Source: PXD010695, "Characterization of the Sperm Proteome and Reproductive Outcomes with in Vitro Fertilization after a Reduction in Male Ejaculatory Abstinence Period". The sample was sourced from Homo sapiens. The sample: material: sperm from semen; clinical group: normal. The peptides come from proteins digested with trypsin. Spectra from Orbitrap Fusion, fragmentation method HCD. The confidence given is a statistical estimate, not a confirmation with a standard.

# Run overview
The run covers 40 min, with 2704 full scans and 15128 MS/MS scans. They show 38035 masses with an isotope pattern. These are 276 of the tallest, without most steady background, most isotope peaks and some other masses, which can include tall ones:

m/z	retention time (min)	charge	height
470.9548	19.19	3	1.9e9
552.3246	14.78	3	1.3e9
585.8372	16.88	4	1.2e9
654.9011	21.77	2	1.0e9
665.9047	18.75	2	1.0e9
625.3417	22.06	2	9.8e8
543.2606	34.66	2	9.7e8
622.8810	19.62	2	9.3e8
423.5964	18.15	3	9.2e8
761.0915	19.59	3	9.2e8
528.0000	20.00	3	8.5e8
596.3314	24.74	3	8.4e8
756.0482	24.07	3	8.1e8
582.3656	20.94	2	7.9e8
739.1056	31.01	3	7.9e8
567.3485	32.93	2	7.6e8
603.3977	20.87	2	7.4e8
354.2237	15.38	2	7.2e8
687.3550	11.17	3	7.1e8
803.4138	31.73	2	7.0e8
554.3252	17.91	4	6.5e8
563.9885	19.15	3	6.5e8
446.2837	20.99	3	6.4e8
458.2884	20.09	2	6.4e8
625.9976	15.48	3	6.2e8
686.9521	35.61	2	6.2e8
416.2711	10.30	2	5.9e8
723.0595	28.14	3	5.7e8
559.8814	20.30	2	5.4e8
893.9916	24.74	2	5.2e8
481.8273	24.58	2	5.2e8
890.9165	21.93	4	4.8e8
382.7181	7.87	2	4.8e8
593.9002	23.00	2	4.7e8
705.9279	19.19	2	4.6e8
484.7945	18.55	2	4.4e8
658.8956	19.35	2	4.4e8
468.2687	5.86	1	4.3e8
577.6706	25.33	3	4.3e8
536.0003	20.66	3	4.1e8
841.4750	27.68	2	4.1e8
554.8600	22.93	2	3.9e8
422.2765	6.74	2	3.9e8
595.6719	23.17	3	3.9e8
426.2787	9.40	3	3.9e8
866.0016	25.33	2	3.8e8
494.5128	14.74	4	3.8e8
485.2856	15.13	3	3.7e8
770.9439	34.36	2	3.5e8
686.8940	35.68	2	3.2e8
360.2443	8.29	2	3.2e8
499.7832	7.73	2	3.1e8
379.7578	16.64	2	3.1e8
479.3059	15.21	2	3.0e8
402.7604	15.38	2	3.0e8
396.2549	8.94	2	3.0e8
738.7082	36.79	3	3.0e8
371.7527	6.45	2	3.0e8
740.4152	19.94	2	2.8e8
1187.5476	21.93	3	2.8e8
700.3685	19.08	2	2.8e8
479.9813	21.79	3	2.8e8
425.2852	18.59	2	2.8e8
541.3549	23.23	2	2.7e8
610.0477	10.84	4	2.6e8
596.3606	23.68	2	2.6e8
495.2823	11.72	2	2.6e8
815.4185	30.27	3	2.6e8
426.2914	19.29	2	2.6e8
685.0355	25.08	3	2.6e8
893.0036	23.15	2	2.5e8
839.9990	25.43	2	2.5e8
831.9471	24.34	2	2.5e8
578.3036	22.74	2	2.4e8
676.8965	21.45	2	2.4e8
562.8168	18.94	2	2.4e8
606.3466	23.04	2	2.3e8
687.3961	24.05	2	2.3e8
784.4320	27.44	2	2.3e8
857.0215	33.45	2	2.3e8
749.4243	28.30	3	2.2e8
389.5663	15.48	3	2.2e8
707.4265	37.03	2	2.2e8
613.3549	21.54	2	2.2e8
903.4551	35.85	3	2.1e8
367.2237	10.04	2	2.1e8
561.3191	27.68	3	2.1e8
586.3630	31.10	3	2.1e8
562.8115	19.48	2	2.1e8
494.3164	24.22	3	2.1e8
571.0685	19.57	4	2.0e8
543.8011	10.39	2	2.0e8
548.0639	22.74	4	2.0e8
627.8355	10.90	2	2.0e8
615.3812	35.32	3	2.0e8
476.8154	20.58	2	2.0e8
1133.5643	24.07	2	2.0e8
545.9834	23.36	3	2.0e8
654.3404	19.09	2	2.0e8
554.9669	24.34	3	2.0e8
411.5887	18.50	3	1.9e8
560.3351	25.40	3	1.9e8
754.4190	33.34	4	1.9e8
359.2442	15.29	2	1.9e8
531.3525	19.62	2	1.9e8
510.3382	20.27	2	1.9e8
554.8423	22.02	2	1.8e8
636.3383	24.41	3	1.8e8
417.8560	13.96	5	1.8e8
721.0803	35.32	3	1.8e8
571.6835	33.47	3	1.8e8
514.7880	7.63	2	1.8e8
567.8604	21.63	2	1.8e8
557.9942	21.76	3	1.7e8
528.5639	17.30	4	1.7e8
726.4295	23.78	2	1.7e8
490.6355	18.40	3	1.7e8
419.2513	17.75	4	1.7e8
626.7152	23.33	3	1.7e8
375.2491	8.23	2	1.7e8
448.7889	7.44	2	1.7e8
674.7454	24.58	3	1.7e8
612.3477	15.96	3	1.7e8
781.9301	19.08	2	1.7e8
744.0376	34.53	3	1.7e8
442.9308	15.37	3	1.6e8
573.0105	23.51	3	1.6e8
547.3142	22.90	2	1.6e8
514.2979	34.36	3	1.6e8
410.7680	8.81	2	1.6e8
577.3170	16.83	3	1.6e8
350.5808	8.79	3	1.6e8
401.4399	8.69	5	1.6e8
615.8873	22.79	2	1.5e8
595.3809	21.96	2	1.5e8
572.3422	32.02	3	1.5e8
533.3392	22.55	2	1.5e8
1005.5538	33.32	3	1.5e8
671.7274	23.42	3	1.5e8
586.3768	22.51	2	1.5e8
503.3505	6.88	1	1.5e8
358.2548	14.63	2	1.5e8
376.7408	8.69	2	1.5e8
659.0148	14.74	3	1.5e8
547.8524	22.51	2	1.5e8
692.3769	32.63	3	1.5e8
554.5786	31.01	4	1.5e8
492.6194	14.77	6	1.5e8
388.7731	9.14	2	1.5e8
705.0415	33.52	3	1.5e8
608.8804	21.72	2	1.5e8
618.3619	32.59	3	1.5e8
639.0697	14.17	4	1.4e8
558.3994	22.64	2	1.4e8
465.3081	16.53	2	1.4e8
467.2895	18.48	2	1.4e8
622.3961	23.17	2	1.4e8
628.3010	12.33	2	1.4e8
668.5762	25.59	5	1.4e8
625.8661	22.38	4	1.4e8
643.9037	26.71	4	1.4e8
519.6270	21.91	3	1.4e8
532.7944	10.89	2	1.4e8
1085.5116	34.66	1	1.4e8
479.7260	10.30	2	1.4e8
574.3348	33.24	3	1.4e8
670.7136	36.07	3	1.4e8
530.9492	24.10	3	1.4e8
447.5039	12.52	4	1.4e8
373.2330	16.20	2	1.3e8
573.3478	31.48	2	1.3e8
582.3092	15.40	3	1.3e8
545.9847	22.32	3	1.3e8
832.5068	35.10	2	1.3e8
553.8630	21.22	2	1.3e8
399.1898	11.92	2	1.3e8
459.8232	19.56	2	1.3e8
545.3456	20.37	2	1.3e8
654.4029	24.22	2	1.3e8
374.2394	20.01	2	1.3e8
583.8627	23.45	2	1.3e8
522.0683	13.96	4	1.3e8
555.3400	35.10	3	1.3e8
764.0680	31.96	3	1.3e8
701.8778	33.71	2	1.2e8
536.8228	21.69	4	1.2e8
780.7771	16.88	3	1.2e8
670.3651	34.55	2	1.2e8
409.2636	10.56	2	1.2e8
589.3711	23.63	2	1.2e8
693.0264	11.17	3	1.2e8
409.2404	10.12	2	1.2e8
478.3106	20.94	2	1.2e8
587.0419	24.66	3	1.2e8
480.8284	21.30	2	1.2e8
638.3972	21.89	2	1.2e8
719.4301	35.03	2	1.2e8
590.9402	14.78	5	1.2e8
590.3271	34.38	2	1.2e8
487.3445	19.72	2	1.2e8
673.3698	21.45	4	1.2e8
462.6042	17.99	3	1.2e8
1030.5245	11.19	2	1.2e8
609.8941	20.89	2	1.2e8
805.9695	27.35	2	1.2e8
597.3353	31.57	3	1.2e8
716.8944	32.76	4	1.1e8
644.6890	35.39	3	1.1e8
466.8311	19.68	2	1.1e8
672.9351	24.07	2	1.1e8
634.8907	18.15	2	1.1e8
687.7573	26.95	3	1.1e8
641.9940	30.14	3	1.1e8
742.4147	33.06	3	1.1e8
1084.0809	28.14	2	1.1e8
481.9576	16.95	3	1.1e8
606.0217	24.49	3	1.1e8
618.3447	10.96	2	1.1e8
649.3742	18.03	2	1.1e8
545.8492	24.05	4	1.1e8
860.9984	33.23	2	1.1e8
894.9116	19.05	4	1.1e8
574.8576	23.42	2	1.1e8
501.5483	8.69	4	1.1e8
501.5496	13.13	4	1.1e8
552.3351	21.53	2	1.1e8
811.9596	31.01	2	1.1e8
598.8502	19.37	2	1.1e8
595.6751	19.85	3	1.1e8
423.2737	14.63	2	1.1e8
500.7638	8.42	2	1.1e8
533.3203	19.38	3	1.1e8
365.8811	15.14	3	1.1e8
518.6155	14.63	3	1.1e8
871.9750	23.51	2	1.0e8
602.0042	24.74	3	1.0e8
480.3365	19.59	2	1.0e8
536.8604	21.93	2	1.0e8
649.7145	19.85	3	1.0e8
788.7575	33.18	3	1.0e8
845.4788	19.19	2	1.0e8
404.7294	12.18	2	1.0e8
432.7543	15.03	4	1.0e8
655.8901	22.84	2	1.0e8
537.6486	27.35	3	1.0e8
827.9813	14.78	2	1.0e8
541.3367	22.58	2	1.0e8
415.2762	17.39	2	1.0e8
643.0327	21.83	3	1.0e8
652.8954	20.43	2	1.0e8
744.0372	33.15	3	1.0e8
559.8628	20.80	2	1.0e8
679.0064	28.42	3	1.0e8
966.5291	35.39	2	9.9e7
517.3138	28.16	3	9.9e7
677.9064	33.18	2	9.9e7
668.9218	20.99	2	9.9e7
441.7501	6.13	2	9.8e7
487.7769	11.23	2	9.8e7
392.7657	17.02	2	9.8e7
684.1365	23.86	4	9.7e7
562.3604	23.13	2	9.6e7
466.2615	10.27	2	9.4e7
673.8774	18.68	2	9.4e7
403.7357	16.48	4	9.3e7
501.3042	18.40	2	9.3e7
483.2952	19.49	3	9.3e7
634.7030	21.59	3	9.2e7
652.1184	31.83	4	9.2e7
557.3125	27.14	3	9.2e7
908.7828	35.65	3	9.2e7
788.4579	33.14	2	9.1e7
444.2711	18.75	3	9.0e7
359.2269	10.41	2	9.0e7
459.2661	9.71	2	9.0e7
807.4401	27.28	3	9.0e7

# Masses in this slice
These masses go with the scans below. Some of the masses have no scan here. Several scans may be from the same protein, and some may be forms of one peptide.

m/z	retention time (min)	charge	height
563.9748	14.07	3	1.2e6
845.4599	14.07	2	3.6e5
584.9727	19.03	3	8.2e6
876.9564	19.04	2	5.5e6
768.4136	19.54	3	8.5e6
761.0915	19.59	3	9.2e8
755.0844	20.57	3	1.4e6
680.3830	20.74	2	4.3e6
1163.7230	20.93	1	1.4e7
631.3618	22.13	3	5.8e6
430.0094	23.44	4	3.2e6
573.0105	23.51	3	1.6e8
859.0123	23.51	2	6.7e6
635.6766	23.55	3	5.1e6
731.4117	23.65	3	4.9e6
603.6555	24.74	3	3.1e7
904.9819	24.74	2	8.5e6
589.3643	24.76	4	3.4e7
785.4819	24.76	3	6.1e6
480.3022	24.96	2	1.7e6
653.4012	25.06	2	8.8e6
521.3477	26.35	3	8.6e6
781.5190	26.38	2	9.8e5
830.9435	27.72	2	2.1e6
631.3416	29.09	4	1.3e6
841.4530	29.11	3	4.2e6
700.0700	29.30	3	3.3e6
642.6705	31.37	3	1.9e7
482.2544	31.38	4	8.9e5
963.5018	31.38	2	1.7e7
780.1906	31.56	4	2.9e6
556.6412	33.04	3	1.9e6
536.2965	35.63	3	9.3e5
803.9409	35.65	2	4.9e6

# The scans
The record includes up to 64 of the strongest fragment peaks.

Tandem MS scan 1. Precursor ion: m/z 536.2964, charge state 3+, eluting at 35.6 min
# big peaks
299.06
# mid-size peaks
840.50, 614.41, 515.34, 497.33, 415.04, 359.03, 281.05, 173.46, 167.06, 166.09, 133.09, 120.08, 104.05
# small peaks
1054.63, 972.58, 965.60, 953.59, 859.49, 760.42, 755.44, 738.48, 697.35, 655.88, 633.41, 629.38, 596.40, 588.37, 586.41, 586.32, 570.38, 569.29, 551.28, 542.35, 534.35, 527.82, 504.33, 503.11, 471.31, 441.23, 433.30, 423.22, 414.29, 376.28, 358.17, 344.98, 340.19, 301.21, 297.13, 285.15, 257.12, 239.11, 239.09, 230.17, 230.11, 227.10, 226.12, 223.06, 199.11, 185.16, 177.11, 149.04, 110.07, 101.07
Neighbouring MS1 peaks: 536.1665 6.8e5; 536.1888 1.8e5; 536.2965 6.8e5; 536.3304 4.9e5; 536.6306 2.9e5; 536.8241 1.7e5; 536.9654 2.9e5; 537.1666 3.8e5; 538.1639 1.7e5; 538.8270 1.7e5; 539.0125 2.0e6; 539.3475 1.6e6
Peak assignments:
y1 166.09
y2 297.13
b1 301.21
b2 414.29
b3 515.34
b4 614.41
b6 840.50
b7 953.59
b8 1054.63
b3-H2O 497.33
b4-H2O 596.40
a4 586.41
internal-PEL 340.19
internal-TQQ 358.17
internal-PELT 441.23
internal-PELTQ 569.29
internal-PELTQQ 697.35
immonium Q 101.07
immonium M 104.05
immonium F 120.08
tag ion 230.17
Possible identities:
1. (tmt)-ALTVPELTQQMF [99%]
From: Tubulin beta-4B chain (TUBB4B, P68371) (or a close relative)

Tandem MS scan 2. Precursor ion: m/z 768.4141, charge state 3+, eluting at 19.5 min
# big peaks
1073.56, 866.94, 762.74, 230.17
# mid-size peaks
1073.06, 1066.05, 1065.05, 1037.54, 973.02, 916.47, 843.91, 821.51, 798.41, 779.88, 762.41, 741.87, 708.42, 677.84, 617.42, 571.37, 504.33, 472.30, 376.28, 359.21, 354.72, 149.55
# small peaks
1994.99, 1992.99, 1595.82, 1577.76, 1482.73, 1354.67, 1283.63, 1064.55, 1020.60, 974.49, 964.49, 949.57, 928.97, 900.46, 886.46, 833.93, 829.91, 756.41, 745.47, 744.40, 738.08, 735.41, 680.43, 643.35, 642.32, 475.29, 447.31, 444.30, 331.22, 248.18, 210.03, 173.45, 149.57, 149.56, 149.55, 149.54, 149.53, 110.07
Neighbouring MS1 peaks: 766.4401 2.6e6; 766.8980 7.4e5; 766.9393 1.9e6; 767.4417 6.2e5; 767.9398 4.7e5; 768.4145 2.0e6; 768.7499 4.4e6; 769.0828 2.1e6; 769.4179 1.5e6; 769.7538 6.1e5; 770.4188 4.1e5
Peak assignments: -
Possible identities: no confident match

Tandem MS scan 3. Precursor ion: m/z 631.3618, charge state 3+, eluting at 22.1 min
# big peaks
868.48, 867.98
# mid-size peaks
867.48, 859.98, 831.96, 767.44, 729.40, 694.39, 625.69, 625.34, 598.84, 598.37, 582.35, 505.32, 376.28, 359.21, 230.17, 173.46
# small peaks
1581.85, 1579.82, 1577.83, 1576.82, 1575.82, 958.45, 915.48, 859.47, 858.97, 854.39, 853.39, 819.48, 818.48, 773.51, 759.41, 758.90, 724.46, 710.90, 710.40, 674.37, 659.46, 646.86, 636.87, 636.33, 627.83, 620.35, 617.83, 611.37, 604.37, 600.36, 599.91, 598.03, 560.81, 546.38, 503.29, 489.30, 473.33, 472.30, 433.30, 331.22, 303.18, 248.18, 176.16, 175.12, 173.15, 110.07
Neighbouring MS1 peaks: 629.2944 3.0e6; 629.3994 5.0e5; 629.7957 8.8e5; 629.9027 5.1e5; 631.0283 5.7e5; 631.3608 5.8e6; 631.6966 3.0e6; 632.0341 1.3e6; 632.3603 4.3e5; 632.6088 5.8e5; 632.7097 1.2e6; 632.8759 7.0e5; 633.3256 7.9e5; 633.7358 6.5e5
Peak assignments:
y1 376.28
y2 505.32
y3 620.35
y4++ 489.30
y5++ 582.35
y6++ 646.86
y7++ 710.90
y8++ 767.44
b1 359.21
b2 472.30
b3 600.36
b4 729.40
b5 915.48
b6++ 636.87
b7++ 694.39
b8++ 758.90
a1 331.22
parent-NH3+++ 625.69
tag ion 230.17
b8++ 13C 759.41
Possible identities:
1. (tmt)-ELQEWK(tmt)DEK(tmt) [99%]
From: Cilia- and flagella-associated protein 65 (CFAP65, Q6ZU64)

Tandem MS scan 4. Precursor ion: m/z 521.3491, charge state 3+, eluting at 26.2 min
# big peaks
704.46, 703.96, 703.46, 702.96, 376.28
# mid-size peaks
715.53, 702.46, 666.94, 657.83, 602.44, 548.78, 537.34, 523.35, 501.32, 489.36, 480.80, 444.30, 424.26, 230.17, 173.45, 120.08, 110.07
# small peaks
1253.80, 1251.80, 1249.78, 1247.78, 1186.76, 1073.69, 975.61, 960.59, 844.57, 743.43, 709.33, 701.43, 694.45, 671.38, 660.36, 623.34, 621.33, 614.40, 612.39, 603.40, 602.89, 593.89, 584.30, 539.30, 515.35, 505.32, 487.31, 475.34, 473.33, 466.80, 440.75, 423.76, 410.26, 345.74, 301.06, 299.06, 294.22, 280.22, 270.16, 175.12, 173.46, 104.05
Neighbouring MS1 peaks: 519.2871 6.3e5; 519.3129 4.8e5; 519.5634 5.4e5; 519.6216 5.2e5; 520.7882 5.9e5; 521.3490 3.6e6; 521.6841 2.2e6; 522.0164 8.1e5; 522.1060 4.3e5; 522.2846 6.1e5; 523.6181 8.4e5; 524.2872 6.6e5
Peak assignments:
y1 376.28
y2 489.36
y3 602.44
y4 715.53
y5 844.57
y6 975.61
b1++ 294.22
b3++ 424.26
b4 960.59
b4++ 480.80
b5 1073.69
b5++ 537.34
b6 1186.76
b6++ 593.89
parent-H2O+++ 515.35
immonium M 104.05
tag ion 230.17
Possible identities:
1. (tmt)-K(tmt)MELLLK(tmt) [99%]
From: Coiled-coil domain-containing protein 146 (CCDC146, Q8IYE0)

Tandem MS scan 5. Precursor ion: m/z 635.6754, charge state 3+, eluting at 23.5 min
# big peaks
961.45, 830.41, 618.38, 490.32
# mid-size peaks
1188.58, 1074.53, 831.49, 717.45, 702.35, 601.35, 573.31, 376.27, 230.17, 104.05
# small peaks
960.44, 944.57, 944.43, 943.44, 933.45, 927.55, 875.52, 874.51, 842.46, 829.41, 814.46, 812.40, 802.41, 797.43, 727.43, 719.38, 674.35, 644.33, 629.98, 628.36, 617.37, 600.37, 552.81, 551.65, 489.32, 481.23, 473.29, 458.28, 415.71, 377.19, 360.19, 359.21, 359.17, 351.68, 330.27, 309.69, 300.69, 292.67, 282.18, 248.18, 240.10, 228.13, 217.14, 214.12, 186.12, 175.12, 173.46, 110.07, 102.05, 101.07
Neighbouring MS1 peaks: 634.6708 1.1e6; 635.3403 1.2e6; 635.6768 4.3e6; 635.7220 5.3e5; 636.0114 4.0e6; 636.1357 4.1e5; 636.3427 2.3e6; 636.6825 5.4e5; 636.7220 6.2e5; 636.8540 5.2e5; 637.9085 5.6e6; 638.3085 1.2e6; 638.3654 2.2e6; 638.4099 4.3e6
Peak assignments:
y1 376.27
y2 490.32
y3 618.38
y3++ 309.69
y4 717.45
y5 831.49
y6 944.57
b1 359.21
b2 458.28
b3 573.31
b4 702.35
b5 830.41
b6 961.45
b7 1074.53
b8 1188.58
y2-NH3 473.29
y3-H2O 600.37
y3-NH3 601.35
y5-NH3 814.46
y6-NH3 927.55
b5-H2O 812.40
b6-H2O 943.44
b6-NH3 944.43
a4 674.35
a5 802.41
a6 933.45
internal-NV-CO 186.12
internal-NV 214.12
internal-LN 228.13
internal-MLN 359.17
immonium Q 101.07
immonium E 102.05
immonium M 104.05
tag ion 230.17
Possible identities:
1. (tmt)-EVDEQMLNVQNK(tmt) [99%]
From: Tubulin beta-4B chain (TUBB4B, P68371) (or a close relative)

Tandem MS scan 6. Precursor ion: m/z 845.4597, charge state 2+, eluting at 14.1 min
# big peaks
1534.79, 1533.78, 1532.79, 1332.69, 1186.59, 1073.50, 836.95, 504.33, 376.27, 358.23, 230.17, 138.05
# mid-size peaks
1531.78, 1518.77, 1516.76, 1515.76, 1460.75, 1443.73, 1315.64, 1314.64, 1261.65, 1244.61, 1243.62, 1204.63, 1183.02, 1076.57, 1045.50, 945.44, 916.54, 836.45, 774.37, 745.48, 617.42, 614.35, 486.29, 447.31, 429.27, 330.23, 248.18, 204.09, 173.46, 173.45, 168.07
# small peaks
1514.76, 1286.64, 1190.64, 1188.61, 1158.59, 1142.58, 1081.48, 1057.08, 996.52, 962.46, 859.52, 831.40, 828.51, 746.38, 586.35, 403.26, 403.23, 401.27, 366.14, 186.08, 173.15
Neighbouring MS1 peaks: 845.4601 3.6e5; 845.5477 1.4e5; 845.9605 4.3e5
Peak assignments:
y1 376.27
y2 447.31
y3 504.33
y4 617.42
y5 745.48
y6 859.52
y7 916.54
y8 1076.57
y9 1204.63
y10 1261.65
y11 1332.69
b1 358.23
b2 429.27
b3 486.29
b4 614.35
b5 774.37
b6 831.40
b7 945.44
b8 1073.50
b9 1186.59
b11 1314.64
y10-NH3 1244.61
a1 330.23
a2 401.27
a4 586.35
a5 746.38
a8 1045.50
a9 1158.59
a11 1286.64
parent-H2O++ 836.45
parent-NH3++ 836.95
tag ion 230.17
b11 13C 1315.64
Possible identities:
1. (tmt)-QAGQC(cam)GNQIGAK(tmt) [99%]
From: Tubulin beta-4B chain (TUBB4B, P68371) (or a close relative)

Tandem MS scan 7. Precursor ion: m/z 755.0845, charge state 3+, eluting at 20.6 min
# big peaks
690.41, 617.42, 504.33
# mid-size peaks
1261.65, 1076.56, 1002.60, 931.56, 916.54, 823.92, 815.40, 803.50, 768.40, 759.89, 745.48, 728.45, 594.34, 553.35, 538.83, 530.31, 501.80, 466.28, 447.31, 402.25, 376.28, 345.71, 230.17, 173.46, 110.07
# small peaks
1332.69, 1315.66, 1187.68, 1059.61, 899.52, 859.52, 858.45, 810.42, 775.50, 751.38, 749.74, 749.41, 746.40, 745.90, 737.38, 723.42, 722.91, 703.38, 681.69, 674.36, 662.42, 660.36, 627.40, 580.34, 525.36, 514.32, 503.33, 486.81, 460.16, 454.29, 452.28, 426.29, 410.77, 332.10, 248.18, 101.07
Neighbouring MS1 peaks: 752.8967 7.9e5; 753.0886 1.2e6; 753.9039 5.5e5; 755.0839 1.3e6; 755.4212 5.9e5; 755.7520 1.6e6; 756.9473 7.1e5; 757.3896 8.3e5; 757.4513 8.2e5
Peak assignments:
y1 376.28
y2 447.31
y3 504.33
y4 617.42
y5 745.48
y6 859.52
y7 916.54
y8 1076.56
y10 1261.65
y11 1332.69
b2 454.29
b3 553.35
b4 690.41
b4++ 345.71
b5 803.50
b5++ 402.25
b6 931.56
b6++ 466.28
b7 1002.60
b7++ 501.80
b8 1059.61
b8++ 530.31
b9 1187.68
b9++ 594.34
b10++ 674.36
b12++ 759.89
b13++ 823.92
y5-NH3 728.45
y7-NH3 899.52
y11-NH3 1315.66
b12-NH3++ 751.38
b13-NH3++ 815.40
a2 426.29
a3 525.36
a4 662.42
a5 775.50
parent-NH3+++ 749.41
internal-C(cam)GN 332.10
internal-QC(cam)GN 460.16
immonium Q 101.07
immonium H 110.07
tag ion 230.17
parent-NH3+++ 13C 749.74
Possible identities:
1. (tmt)-E(-h2o)IVHIQAGQC(cam)GNQIGAK(tmt) [45%]
2. (tmt)-E(-h2o)IVHLQAGQC(cam)GNQIGAK(tmt) [45%]
From: Tubulin beta-4B chain (TUBB4B, P68371) (or a close relative)

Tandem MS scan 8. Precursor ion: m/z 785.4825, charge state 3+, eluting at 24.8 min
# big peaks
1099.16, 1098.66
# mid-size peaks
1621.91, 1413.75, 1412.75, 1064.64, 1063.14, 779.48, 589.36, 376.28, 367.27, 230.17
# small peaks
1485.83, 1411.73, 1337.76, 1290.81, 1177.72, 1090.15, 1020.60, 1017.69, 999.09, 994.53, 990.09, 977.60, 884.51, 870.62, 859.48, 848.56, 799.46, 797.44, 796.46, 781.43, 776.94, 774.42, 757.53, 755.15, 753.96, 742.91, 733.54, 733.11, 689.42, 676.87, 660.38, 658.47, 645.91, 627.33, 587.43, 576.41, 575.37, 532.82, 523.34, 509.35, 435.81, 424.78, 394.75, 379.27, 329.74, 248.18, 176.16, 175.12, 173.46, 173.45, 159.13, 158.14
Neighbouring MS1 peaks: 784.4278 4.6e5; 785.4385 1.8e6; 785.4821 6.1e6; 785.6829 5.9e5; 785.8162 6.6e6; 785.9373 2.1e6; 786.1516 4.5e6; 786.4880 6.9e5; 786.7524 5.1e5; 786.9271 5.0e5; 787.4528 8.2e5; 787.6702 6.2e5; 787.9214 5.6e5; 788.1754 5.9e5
Peak assignments:
y1 376.28
y2 733.54
y2++ 367.27
y3 848.56
y3++ 424.78
y4 977.60
y5 1064.64
y5++ 532.82
y7 1337.76
y8++ 742.91
y9++ 799.46
y11++ 884.51
b1 587.43
b2 658.47
b2++ 329.74
b3 757.53
b3++ 379.27
b4 870.62
b4++ 435.81
b5 1017.69
b5++ 509.35
b6 1177.72
b6++ 589.36
b7 1290.81
b7++ 645.91
b8++ 689.42
b10 1621.91
b11++ 990.09
parent-H2O+++ 779.48
tag ion 230.17
Possible identities:
1. (tmt)-K(tmt)AVLFC(cam)LSEDK(tmt)K(tmt) [99%]
From: Cofilin-1 (CFL1, P23528)

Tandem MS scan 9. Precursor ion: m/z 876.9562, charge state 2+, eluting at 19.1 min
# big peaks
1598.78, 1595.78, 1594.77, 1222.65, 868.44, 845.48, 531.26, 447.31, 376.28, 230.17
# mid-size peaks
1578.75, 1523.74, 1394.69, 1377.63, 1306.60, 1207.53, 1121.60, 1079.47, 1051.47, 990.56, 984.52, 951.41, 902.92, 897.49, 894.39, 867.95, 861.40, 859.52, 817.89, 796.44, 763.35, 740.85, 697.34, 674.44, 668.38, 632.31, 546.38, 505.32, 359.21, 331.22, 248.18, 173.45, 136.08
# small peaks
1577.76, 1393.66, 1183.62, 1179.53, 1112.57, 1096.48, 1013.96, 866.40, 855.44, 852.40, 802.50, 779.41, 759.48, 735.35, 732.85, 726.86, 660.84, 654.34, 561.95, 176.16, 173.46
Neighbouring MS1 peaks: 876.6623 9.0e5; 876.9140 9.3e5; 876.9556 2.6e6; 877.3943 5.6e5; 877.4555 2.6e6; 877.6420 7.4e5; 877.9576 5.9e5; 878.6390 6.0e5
Peak assignments:
y1 376.28
y2 447.31
y3 546.38
y4 674.44
y5 802.50
y6 859.52
y7 990.56
y8 1121.60
y9 1222.65
y11 1394.69
b1 359.21
b3 531.26
b4 632.31
b5 763.35
b6 894.39
b7 951.41
b8 1079.47
b9 1207.53
b10 1306.60
b11 1377.63
a1 331.22
a5 735.35
a6 866.40
a8 1051.47
a9 1179.53
parent-H2O++ 867.95
parent-NH3++ 868.44
tag ion 230.17
Possible identities:
1. (tmt)-EGDTMMGQQVAK(tmt) [99%]
From: Prostaglandin reductase 1 (PTGR1, Q14914)

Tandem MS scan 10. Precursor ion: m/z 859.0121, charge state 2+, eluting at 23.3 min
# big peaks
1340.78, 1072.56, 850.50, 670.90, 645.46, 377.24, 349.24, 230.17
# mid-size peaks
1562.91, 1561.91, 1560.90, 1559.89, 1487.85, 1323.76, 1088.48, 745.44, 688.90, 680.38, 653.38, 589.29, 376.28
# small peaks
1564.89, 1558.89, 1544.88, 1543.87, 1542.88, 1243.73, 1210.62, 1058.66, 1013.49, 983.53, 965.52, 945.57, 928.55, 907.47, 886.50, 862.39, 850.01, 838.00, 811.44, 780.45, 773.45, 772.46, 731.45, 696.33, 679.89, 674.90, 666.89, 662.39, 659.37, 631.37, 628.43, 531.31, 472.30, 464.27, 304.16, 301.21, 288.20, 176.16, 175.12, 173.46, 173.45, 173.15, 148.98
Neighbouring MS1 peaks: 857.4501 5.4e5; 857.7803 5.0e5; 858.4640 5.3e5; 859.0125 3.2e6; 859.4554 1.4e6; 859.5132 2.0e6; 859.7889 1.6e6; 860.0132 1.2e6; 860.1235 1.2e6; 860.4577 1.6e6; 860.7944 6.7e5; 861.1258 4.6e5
Peak assignments:
y1 376.28
y3 645.46
y6 945.57
y7 1058.66
y9 1243.73
y10 1340.78
y10++ 670.90
b1 377.24
b3 531.31
b4 659.37
b5 772.46
b6 886.50
b8 1072.56
y3-NH3 628.43
y6-NH3 928.55
y10-NH3++ 662.39
a1 349.24
a4 631.37
parent-H2O++ 850.01
parent-NH3++ 850.50
tag ion 230.17
Possible identities:
1. (tmt)-FPGQLNADLRK(tmt) [99%]
From: Tubulin beta-4B chain (TUBB4B, P68371) (or a close relative)

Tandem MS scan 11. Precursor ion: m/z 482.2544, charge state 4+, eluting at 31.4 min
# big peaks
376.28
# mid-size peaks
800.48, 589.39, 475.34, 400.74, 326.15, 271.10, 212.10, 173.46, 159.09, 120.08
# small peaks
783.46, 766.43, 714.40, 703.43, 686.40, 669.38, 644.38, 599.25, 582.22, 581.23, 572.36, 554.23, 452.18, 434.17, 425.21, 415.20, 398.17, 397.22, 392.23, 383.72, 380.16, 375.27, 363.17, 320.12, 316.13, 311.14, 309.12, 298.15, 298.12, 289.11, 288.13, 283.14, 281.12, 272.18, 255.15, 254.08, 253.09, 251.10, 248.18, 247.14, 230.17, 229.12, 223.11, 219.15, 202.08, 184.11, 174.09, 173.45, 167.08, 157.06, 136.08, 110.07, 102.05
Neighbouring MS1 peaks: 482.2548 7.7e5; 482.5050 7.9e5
Peak assignments:
y1 376.28
y2 475.34
y3 589.39
y4 703.43
y5 800.48
y5++ 400.74
b2 202.08
b3 289.11
b4 452.18
b5 599.25
y3-NH3 572.36
y4-NH3 686.40
y5-NH3 783.46
y5-NH3++ 392.23
b3-H2O 271.10
b4-H2O 434.17
b5-H2O 581.23
b5-NH3 582.22
a2 174.09
internal-PN-CO 184.11
internal-PN 212.10
internal-FV-CO 219.15
internal-SY-CO 223.11
internal-VE 229.12
internal-FV 247.14
internal-SY 251.10
internal-YF-CO 283.14
internal-EW-CO 288.13
internal-EW-H2O 298.12
internal-YF 311.14
internal-EW 316.13
internal-PNN 326.15
internal-SYF-H2O 380.16
internal-SYF 398.17
internal-VEW 415.20
internal-PNNV 425.21
immonium E 102.05
immonium F 120.08
immonium Y 136.08
immonium W 159.09
tag ion 230.17
Possible identities:
1. NSSYFVEWIPNNVK(tmt) [99%]
From: Tubulin beta-4B chain (TUBB4B, P68371) (or a close relative)

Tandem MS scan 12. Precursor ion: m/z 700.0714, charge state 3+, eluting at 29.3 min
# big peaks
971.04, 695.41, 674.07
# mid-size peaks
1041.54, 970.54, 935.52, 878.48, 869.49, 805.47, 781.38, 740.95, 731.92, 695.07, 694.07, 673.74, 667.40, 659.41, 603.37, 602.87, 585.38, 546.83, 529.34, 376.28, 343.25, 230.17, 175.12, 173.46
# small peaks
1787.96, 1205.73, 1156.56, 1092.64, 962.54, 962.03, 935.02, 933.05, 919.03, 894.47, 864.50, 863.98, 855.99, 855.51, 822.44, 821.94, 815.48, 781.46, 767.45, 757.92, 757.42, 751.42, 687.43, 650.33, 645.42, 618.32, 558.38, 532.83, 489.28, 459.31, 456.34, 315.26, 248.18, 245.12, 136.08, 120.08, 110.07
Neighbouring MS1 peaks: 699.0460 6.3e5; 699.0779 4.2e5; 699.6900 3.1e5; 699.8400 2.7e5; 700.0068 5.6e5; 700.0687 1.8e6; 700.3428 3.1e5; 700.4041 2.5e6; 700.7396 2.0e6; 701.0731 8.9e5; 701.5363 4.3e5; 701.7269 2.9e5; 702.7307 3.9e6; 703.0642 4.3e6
Peak assignments:
y1 175.12
y4 489.28
y5 618.32
y6 781.38
y7 894.47
y8 1041.54
y9 1156.56
y10++ 757.42
y11++ 821.94
y12++ 878.48
b1 343.25
b2 456.34
b3 585.38
b5++ 529.34
b6++ 602.87
b7++ 659.41
b8++ 740.95
b9++ 805.47
b10++ 869.49
b11++ 919.03
y2-NH3 245.12
a1 315.26
parent-H2O+++ 694.07
immonium F 120.08
immonium Y 136.08
tag ion 230.17
b6++ 13C 603.37
y10++ 13C 757.92
y11++ 13C 822.44
Possible identities:
1. (tmt)-LLEK(tmt)DFIYEQVSR [99%]
From: Coiled-coil domain-containing protein 146 (CCDC146, Q8IYE0)

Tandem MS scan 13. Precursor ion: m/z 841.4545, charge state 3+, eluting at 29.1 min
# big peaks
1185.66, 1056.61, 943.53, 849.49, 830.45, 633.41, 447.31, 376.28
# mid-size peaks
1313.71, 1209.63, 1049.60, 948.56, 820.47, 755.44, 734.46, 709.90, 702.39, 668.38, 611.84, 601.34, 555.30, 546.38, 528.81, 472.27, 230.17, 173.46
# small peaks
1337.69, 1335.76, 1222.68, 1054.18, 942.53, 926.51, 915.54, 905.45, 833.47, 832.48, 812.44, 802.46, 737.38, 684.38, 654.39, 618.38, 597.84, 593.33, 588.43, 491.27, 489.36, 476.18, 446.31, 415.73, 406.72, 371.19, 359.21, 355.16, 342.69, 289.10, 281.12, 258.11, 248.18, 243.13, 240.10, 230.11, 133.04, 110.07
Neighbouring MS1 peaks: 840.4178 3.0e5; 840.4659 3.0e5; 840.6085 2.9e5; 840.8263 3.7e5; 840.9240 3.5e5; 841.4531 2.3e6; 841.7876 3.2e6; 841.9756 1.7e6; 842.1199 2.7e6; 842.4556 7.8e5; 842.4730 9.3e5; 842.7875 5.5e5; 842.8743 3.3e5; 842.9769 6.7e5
Peak assignments:
y1 376.28
y2 447.31
y3 546.38
y4 633.41
y5 734.46
y6 849.49
y7 948.56
y8 1049.60
y9 1209.63
y10 1337.69
b1 359.21
b3 601.34
b4 702.39
b5 830.45
b6 943.53
b7 1056.61
b8 1185.66
b9 1313.71
b4-H2O 684.38
b5-H2O 812.44
b6-NH3 926.51
a6 915.54
internal-TQ 230.11
internal-EQ-H2O 240.10
internal-LE 243.13
internal-EQ 258.11
internal-QC(cam) 289.10
internal-LEQ 371.19
internal-C(cam)TVD 476.18
immonium C(cam) 133.04
tag ion 230.17
Possible identities:
1. (tmt)-ELETQLLEQC(cam)TVDTSVAK(tmt) [99%]
From: Actin-related protein 10 (ACTR10, Q9NZ32)

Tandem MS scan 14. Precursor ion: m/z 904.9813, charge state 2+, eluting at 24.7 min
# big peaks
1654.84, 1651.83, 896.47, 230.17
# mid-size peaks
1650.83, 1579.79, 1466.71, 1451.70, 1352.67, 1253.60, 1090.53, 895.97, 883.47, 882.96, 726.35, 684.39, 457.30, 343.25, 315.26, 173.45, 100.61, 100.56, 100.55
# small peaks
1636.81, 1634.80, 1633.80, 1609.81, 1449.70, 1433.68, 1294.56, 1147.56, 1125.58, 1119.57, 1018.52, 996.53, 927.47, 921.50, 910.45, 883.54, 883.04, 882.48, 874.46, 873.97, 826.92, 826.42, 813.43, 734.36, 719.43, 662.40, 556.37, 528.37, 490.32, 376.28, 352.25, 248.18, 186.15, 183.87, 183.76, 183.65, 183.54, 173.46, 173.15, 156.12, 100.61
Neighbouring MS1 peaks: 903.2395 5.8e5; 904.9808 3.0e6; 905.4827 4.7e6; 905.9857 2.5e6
Peak assignments:
y1 376.28
y3 490.32
y5 662.40
y6 813.43
y7 927.47
y8 1090.53
y9 1253.60
y10 1352.67
y11 1466.71
b1 343.25
b2 457.30
b3 556.37
b4 719.43
b6 996.53
b7 1147.56
b11 1433.68
y7-NH3 910.45
a1 315.26
a3 528.37
a7 1119.57
parent-H2O++ 895.97
parent-NH3++ 896.47
tag ion 230.17
Possible identities:
1. (tmt)-INVYYNEATGGK(tmt) and a sodium ion in place of a proton (+21.982 Da), position not fixed by the fragments [90%]
From: Tubulin beta-4B chain (TUBB4B, P68371)

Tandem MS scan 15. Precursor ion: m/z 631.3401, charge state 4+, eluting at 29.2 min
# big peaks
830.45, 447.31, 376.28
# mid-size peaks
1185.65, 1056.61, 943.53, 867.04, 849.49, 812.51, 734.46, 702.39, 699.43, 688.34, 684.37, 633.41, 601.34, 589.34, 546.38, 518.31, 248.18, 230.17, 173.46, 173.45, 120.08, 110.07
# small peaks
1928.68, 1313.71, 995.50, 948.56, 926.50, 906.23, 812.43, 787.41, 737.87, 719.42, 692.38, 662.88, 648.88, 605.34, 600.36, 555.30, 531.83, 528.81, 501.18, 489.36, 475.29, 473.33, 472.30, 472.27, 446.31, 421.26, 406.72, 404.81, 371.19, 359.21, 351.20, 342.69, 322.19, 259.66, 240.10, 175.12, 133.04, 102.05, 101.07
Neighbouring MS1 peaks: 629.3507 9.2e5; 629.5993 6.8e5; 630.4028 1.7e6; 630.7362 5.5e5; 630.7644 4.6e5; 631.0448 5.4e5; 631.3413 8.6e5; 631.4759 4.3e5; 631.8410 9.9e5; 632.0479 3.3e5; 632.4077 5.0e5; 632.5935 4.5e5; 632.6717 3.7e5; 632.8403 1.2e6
Same neutral mass as scan 13, in a different charge state and at about the same time. Recurring here: scan 13's b9, y1, y2, y3, y4, y5, y6 and y7.
Peak assignments:
y1 376.28
y2 447.31
y3 546.38
y4 633.41
y5 734.46
y6 849.49
y7 948.56
b1 359.21
b2 472.30
b3 601.34
b4 702.39
b5 830.45
b6 943.53
b7 1056.61
b8 1185.65
b9 1313.71
b4-H2O 684.37
b5-H2O 812.43
b6-NH3 926.50
internal-LEQ 371.19
immonium Q 101.07
immonium E 102.05
immonium C(cam) 133.04
tag ion 230.17
Possible identities:
1. (tmt)-ELETQLLEQC(cam)TVDTSVAK(tmt) [99%]
From: Actin-related protein 10 (ACTR10, Q9NZ32)

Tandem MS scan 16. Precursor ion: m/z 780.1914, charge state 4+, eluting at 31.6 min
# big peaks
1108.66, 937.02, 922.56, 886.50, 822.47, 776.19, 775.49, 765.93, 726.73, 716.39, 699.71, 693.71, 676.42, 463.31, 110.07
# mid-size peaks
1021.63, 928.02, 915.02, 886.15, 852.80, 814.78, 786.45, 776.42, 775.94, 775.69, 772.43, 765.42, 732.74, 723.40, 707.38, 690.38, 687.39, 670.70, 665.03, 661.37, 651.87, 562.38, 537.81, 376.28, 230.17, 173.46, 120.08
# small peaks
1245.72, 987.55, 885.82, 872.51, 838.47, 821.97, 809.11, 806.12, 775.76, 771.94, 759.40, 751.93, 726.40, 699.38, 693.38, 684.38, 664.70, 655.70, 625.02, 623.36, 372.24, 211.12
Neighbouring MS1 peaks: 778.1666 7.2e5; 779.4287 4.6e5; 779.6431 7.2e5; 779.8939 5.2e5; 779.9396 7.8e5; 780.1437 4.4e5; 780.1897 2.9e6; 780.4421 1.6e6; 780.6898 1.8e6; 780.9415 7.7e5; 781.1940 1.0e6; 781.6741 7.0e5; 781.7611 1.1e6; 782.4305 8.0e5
Peak assignments:
y1 376.28
y2 463.31
y3 562.38
y4 676.42
y5 775.49
y6 922.56
y7 1021.63
y8 1108.66
y9 1245.72
y9++ 623.36
b6++ 537.81
b8++ 651.87
b9++ 716.39
b10++ 765.93
b11++ 822.47
b12++ 886.50
b13++ 937.02
b14+++ 670.70
b15+++ 699.71
b16+++ 732.74
b18+++ 814.78
b19+++ 852.80
b20+++ 885.82
b13-H2O++ 928.02
parent-H2O++++ 775.69
parent-NH3++++ 775.94
immonium H 110.07
immonium F 120.08
tag ion 230.17
parent-NH3++++ 13C 776.19
b20+++ 13C 886.15
Possible identities:
1. (tmt)-SGVEK(tmt)DLDEVLQTHSVFVNVSK(tmt) [99%]
From: Ribosome maturation protein SBDS (SBDS, Q9Y3A5)

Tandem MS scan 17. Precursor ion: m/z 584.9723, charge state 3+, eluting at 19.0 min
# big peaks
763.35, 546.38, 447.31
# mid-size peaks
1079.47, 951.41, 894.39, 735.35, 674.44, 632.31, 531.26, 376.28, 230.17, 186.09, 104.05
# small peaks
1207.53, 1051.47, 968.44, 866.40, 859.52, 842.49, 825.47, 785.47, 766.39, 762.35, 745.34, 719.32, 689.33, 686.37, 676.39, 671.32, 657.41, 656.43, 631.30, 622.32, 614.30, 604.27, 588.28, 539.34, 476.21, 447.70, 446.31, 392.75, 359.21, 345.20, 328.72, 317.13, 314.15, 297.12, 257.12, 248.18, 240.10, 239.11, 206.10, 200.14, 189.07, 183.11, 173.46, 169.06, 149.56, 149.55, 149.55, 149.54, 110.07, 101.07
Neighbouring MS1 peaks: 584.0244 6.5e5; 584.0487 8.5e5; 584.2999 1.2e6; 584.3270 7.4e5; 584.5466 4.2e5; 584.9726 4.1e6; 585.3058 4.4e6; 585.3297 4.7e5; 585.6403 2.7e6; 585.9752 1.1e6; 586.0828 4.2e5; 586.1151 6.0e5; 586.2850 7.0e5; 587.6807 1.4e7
Same neutral mass as scan 9, at another charge and at about the same time. The peaks in common include that scan's b7, b8, b9, y1, y2, y3, y4 and y6.
Peak assignments:
y1 376.28
y2 447.31
y3 546.38
y4 674.44
y6 859.52
b1 359.21
b3 531.26
b4 632.31
b5 763.35
b6 894.39
b7 951.41
b8 1079.47
b9 1207.53
y4-H2O 656.43
y4-NH3 657.41
y5-NH3 785.47
y6-NH3 842.49
b4-H2O 614.30
b5-H2O 745.34
a5 735.35
a6 866.40
a8 1051.47
internal-GQ 186.09
internal-MG 189.07
internal-QQ 257.12
internal-GQQ 314.15
internal-MGQ 317.13
immonium Q 101.07
immonium M 104.05
tag ion 230.17
Possible identities:
1. (tmt)-EGDTMMGQQVAK(tmt) [99%]
From: Prostaglandin reductase 1 (PTGR1, Q14914)

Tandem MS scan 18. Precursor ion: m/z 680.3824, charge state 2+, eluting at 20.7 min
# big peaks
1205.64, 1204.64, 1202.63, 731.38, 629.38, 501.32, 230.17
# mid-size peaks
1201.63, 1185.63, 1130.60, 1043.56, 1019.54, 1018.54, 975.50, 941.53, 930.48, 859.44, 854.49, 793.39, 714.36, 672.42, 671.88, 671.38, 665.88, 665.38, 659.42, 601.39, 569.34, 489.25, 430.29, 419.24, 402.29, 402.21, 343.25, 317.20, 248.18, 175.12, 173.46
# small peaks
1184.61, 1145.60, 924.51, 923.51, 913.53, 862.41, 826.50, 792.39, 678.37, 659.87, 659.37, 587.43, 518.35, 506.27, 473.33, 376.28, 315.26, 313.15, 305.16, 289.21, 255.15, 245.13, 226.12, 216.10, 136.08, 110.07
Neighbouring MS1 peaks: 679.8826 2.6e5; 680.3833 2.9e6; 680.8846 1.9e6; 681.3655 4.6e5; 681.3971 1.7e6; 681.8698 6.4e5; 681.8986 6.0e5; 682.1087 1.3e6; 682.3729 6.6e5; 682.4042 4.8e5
Peak assignments:
y1 175.12
y3 419.24
y4 506.27
y6 731.38
y7 859.44
y8 930.48
y9 1043.56
b1 317.20
b2 430.29
b3 501.32
b4 629.38
b6 854.49
b7 941.53
y2-NH3 305.16
y3-NH3 402.21
y4-NH3 489.25
y6-NH3 714.36
b7-H2O 923.51
a1 289.21
a2 402.29
a3 473.33
a4 601.39
a6 826.50
a7 913.53
parent-H2O++ 671.38
parent-NH3++ 671.88
internal-QS 216.10
internal-QP 226.12
internal-PF 245.13
internal-PQS 313.15
tag ion 230.17
b7-H2O 13C 924.51
Possible identities:
1. (tmt)-SLAQPQSPFR [99%]
From: Spermatogenesis-associated protein 31D1 (SPATA31D1, Q6ZQQ2)

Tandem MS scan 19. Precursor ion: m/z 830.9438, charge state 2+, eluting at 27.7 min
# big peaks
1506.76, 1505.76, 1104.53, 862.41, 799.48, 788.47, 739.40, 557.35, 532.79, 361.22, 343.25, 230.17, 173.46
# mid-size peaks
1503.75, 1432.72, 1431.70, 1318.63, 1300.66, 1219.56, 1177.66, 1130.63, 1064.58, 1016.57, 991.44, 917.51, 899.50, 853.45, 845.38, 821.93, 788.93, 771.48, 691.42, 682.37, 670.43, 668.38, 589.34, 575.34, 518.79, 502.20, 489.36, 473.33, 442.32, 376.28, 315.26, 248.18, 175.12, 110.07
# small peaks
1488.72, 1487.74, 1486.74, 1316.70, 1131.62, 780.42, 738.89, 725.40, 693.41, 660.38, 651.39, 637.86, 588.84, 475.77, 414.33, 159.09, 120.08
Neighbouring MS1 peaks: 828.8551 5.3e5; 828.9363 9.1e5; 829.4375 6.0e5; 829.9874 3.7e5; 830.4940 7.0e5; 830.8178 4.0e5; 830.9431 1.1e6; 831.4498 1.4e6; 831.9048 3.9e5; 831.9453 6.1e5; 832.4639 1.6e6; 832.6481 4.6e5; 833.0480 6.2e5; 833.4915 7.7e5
Peak assignments:
y1 175.12
y3 361.22
y8 862.41
y9 991.44
y10 1104.53
y11 1219.56
y12 1318.63
b1 343.25
b2 442.32
b3 557.35
b4 670.43
b5 799.48
b10 1300.66
y8-NH3 845.38
a1 315.26
a2 414.33
a5 771.48
parent-H2O++ 821.93
internal-PGTMD 502.20
tag ion 230.17
Possible identities:
1. (tmt)-LVDLEPGTMDSVR [99%]
From: Tubulin beta-4B chain (TUBB4B, P68371) (or a close relative)

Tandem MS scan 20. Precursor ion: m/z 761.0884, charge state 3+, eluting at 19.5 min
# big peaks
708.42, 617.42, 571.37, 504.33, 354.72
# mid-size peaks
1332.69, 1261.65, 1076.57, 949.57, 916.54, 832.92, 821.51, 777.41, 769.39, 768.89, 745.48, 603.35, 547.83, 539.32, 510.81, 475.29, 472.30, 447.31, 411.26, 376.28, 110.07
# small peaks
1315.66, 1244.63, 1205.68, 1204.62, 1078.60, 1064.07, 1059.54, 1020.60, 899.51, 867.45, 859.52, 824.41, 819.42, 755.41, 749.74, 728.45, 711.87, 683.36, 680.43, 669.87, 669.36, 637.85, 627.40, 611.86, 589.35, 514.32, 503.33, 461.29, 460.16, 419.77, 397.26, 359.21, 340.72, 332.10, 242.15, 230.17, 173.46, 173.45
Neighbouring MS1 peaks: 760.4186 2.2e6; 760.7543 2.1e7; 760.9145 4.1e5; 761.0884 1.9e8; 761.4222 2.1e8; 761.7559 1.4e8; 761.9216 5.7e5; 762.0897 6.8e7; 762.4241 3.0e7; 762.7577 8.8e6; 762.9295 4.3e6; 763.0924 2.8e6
Peak assignments:
y1 376.28
y2 447.31
y3 504.33
y4 617.42
y5 745.48
y6 859.52
y7 916.54
y8 1076.57
y9 1204.62
y10 1261.65
y11 1332.69
b1 359.21
b2 472.30
b3 571.37
b4 708.42
b4++ 354.72
b5 821.51
b5++ 411.26
b6 949.57
b6++ 475.29
b7 1020.60
b7++ 510.81
b8++ 539.32
b9 1205.68
b9++ 603.35
b10++ 683.36
b11++ 711.87
b12++ 768.89
b13++ 832.92
y5-NH3 728.45
y7-NH3 899.51
y8-NH3 1059.54
y10-NH3 1244.63
y11-NH3 1315.66
b13-NH3++ 824.41
a4 680.43
parent-NH3+++ 755.41
internal-IQ 242.15
internal-C(cam)GN 332.10
internal-QC(cam)GN 460.16
immonium H 110.07
tag ion 230.17
b12++ 13C 769.39
Possible identities:
1. (tmt)-EIVHIQAGQC(cam)GNQIGAK(tmt) [50%]
2. (tmt)-EIVHLQAGQC(cam)GNQIGAK(tmt) [50%]
From: Tubulin beta-4B chain (TUBB4B, P68371) (or a close relative)

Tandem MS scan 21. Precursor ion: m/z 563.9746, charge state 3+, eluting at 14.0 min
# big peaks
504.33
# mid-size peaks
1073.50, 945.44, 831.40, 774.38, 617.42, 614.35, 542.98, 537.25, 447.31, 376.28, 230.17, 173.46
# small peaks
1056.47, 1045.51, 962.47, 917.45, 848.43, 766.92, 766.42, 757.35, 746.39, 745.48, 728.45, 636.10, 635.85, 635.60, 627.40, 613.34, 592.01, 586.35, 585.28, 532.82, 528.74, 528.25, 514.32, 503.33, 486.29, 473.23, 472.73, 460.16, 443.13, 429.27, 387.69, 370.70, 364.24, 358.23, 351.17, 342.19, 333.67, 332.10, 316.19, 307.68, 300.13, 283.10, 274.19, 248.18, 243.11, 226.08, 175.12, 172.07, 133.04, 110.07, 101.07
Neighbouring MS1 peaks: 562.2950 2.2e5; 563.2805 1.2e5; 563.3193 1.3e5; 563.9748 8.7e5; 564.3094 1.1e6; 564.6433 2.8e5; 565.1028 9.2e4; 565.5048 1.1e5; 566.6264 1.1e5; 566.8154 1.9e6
The same neutral mass as scan 6, in a different charge state and at about the same time. Shared peaks include that scan's b6, b7, b8, y1, y2, y3, y4 and y5.
Peak assignments:
y1 376.28
y2 447.31
y3 504.33
y4 617.42
y5 745.48
b1 358.23
b2 429.27
b3 486.29
b4 614.35
b5 774.38
b6 831.40
b7 945.44
b8 1073.50
y5-NH3 728.45
b5-NH3 757.35
b8-NH3 1056.47
a4 586.35
a5 746.39
a7 917.45
internal-GN 172.07
internal-NQ 243.11
internal-GNQ 300.13
internal-C(cam)GN 332.10
internal-QC(cam)GN 460.16
immonium Q 101.07
immonium C(cam) 133.04
tag ion 230.17
Possible identities:
1. (tmt)-QAGQC(cam)GNQIGAK(tmt) [99%]
From: Tubulin beta-4B chain (TUBB4B, P68371) (or a close relative)

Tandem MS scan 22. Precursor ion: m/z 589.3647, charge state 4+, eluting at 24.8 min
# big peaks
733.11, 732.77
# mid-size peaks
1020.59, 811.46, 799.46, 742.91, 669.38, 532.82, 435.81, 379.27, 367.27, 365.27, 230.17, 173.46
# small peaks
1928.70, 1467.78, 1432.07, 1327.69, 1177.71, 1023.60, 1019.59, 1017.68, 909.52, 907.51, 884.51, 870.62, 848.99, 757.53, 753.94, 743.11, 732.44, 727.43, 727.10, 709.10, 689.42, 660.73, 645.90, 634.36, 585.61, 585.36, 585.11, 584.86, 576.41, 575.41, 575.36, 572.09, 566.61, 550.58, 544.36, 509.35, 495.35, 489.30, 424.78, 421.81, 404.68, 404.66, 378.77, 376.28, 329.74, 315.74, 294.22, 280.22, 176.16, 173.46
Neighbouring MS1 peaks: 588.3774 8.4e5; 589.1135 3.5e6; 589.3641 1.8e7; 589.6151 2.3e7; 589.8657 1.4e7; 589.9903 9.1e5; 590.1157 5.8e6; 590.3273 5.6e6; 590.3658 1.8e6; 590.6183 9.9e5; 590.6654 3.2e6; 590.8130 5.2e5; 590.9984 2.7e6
The same neutral mass as scan 8, at another charge and at about the same time. Recurring here: that scan's b8++, y1, y2++, y3++, y5++, y8++, y9++ and y11++.
Peak assignments:
y1 376.28
y2++ 367.27
y3++ 424.78
y4++ 489.30
y5++ 532.82
y7++ 669.38
y8++ 742.91
y9++ 799.46
y10++ 848.99
y11++ 884.51
b1++ 294.22
b2++ 329.74
b3 757.53
b3++ 379.27
b4 870.62
b4++ 435.81
b5 1017.68
b5++ 509.35
b6 1177.71
b7++ 645.90
b8++ 689.42
b9++ 753.94
b10++ 811.46
y8-NH3 1467.78
parent-H2O++++ 584.86
parent-NH3++++ 585.11
tag ion 230.17
parent-NH3++++ 13C 585.36
parent-NH3++++ 13C2 585.61
Possible identities:
1. (tmt)-K(tmt)AVLFC(cam)LSEDK(tmt)K(tmt) [99%]
From: Cofilin-1 (CFL1, P23528)

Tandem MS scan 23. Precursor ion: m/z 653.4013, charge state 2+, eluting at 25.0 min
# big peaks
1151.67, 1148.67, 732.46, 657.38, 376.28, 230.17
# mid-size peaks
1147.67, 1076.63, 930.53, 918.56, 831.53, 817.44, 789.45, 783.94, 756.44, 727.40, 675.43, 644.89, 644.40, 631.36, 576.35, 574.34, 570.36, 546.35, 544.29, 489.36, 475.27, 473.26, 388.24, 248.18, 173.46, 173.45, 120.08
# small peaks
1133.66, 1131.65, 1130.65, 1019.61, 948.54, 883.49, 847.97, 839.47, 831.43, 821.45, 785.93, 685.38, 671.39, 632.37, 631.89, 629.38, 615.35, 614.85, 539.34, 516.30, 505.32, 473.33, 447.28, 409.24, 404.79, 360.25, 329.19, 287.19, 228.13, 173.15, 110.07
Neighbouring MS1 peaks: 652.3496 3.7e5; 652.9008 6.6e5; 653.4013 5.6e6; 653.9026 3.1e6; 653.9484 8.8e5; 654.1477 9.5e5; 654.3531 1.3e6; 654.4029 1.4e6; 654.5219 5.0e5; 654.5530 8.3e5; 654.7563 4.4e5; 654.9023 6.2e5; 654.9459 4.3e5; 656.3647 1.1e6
Peak assignments:
y1 376.28
y2 489.36
y3 675.43
y4 732.46
y5 831.53
y6 918.56
y7 1019.61
b1 287.19
b2 388.24
b3 475.27
b4 574.34
b5 631.36
b6 817.44
b7 930.53
a2 360.25
a3 447.28
a4 546.35
a6 789.45
parent-H2O++ 644.40
parent-NH3++ 644.89
tag ion 230.17
Possible identities:
1. (tmt)-GTSVGWLK(tmt) [99%]
From: Choline dehydrogenase, mitochondrial (CHDH, Q8NE62)

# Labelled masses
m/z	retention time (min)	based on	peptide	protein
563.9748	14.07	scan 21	(tmt)-QAGQC(cam)GNQIGAK(tmt)	TUBB4B (or a close relative)
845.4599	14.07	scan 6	(tmt)-QAGQC(cam)GNQIGAK(tmt)	TUBB4B (or a close relative)
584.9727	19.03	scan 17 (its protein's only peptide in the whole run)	(tmt)-EGDTMMGQQVAK(tmt)	PTGR1 (rests on one peptide)
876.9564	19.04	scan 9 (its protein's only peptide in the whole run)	(tmt)-EGDTMMGQQVAK(tmt)	PTGR1 (rests on one peptide)
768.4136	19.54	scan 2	unknown	-
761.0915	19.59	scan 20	(tmt)-EIVHIQAGQC(cam)GNQIGAK(tmt) (I or L uncertain)	TUBB4B (or a close relative)
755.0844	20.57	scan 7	(tmt)-E(-h2o)IVHIQAGQC(cam)GNQIGAK(tmt) (I or L uncertain)	TUBB4B (or a close relative)
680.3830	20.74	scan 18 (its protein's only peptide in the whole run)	(tmt)-SLAQPQSPFR	SPATA31D1 (rests on one peptide)
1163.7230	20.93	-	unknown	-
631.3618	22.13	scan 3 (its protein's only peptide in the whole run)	(tmt)-ELQEWK(tmt)DEK(tmt)	CFAP65 (rests on one peptide)
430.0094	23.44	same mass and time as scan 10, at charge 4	(tmt)-FPGQLNADLRK(tmt)	TUBB4B (or a close relative)
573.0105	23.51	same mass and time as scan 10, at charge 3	(tmt)-FPGQLNADLRK(tmt)	TUBB4B (or a close relative)
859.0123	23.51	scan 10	(tmt)-FPGQLNADLRK(tmt)	TUBB4B (or a close relative)
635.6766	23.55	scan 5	(tmt)-EVDEQMLNVQNK(tmt)	TUBB4B (or a close relative)
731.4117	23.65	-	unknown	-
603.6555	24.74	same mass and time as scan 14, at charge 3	(tmt)-INVYYNEATGGK(tmt), carrying a sodium ion in place of a proton (+21.982 Da) at an undetermined site	TUBB4B
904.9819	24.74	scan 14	(tmt)-INVYYNEATGGK(tmt) and a sodium ion in place of a proton (+21.982 Da), position not fixed by the fragments	TUBB4B
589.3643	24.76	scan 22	(tmt)-K(tmt)AVLFC(cam)LSEDK(tmt)K(tmt)	CFL1
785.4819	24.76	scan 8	(tmt)-K(tmt)AVLFC(cam)LSEDK(tmt)K(tmt)	CFL1
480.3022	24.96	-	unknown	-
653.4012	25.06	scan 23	(tmt)-GTSVGWLK(tmt)	CHDH
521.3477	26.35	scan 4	(tmt)-K(tmt)MELLLK(tmt)	CCDC146
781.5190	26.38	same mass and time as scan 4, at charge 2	(tmt)-K(tmt)MELLLK(tmt)	CCDC146
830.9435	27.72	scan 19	(tmt)-LVDLEPGTMDSVR	TUBB4B (or a close relative)
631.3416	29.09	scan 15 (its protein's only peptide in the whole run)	(tmt)-ELETQLLEQC(cam)TVDTSVAK(tmt)	ACTR10 (rests on one peptide)
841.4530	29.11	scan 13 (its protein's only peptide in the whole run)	(tmt)-ELETQLLEQC(cam)TVDTSVAK(tmt)	ACTR10 (rests on one peptide)
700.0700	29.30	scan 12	(tmt)-LLEK(tmt)DFIYEQVSR	CCDC146
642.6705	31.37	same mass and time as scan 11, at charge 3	NSSYFVEWIPNNVK(tmt)	TUBB4B (or a close relative)
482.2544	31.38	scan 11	NSSYFVEWIPNNVK(tmt)	TUBB4B (or a close relative)
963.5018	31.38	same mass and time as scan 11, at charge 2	NSSYFVEWIPNNVK(tmt)	TUBB4B (or a close relative)
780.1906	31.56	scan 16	(tmt)-SGVEK(tmt)DLDEVLQTHSVFVNVSK(tmt)	SBDS
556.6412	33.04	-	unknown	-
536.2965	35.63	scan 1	(tmt)-ALTVPELTQQMF	TUBB4B (or a close relative)
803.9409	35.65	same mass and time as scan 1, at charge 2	(tmt)-ALTVPELTQQMF	TUBB4B (or a close relative)

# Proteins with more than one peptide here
- Scans 1, 5, 6, 7, 10, 11, 14, 19, 20 and 21: 8 peptides of Tubulin beta-4B chain (TUBB4B, P68371). These scans cover residues 3-19, 47-58, 65-77, 242-252, 283-294 and 325-350 of its 445 residues. 7 of the peptides could also come from a close relative.
- Scans 4 and 12: 2 peptides of Coiled-coil domain-containing protein 146 (CCDC146, Q8IYE0). These scans cover residues 366-372 and 771-783 of its 955 residues.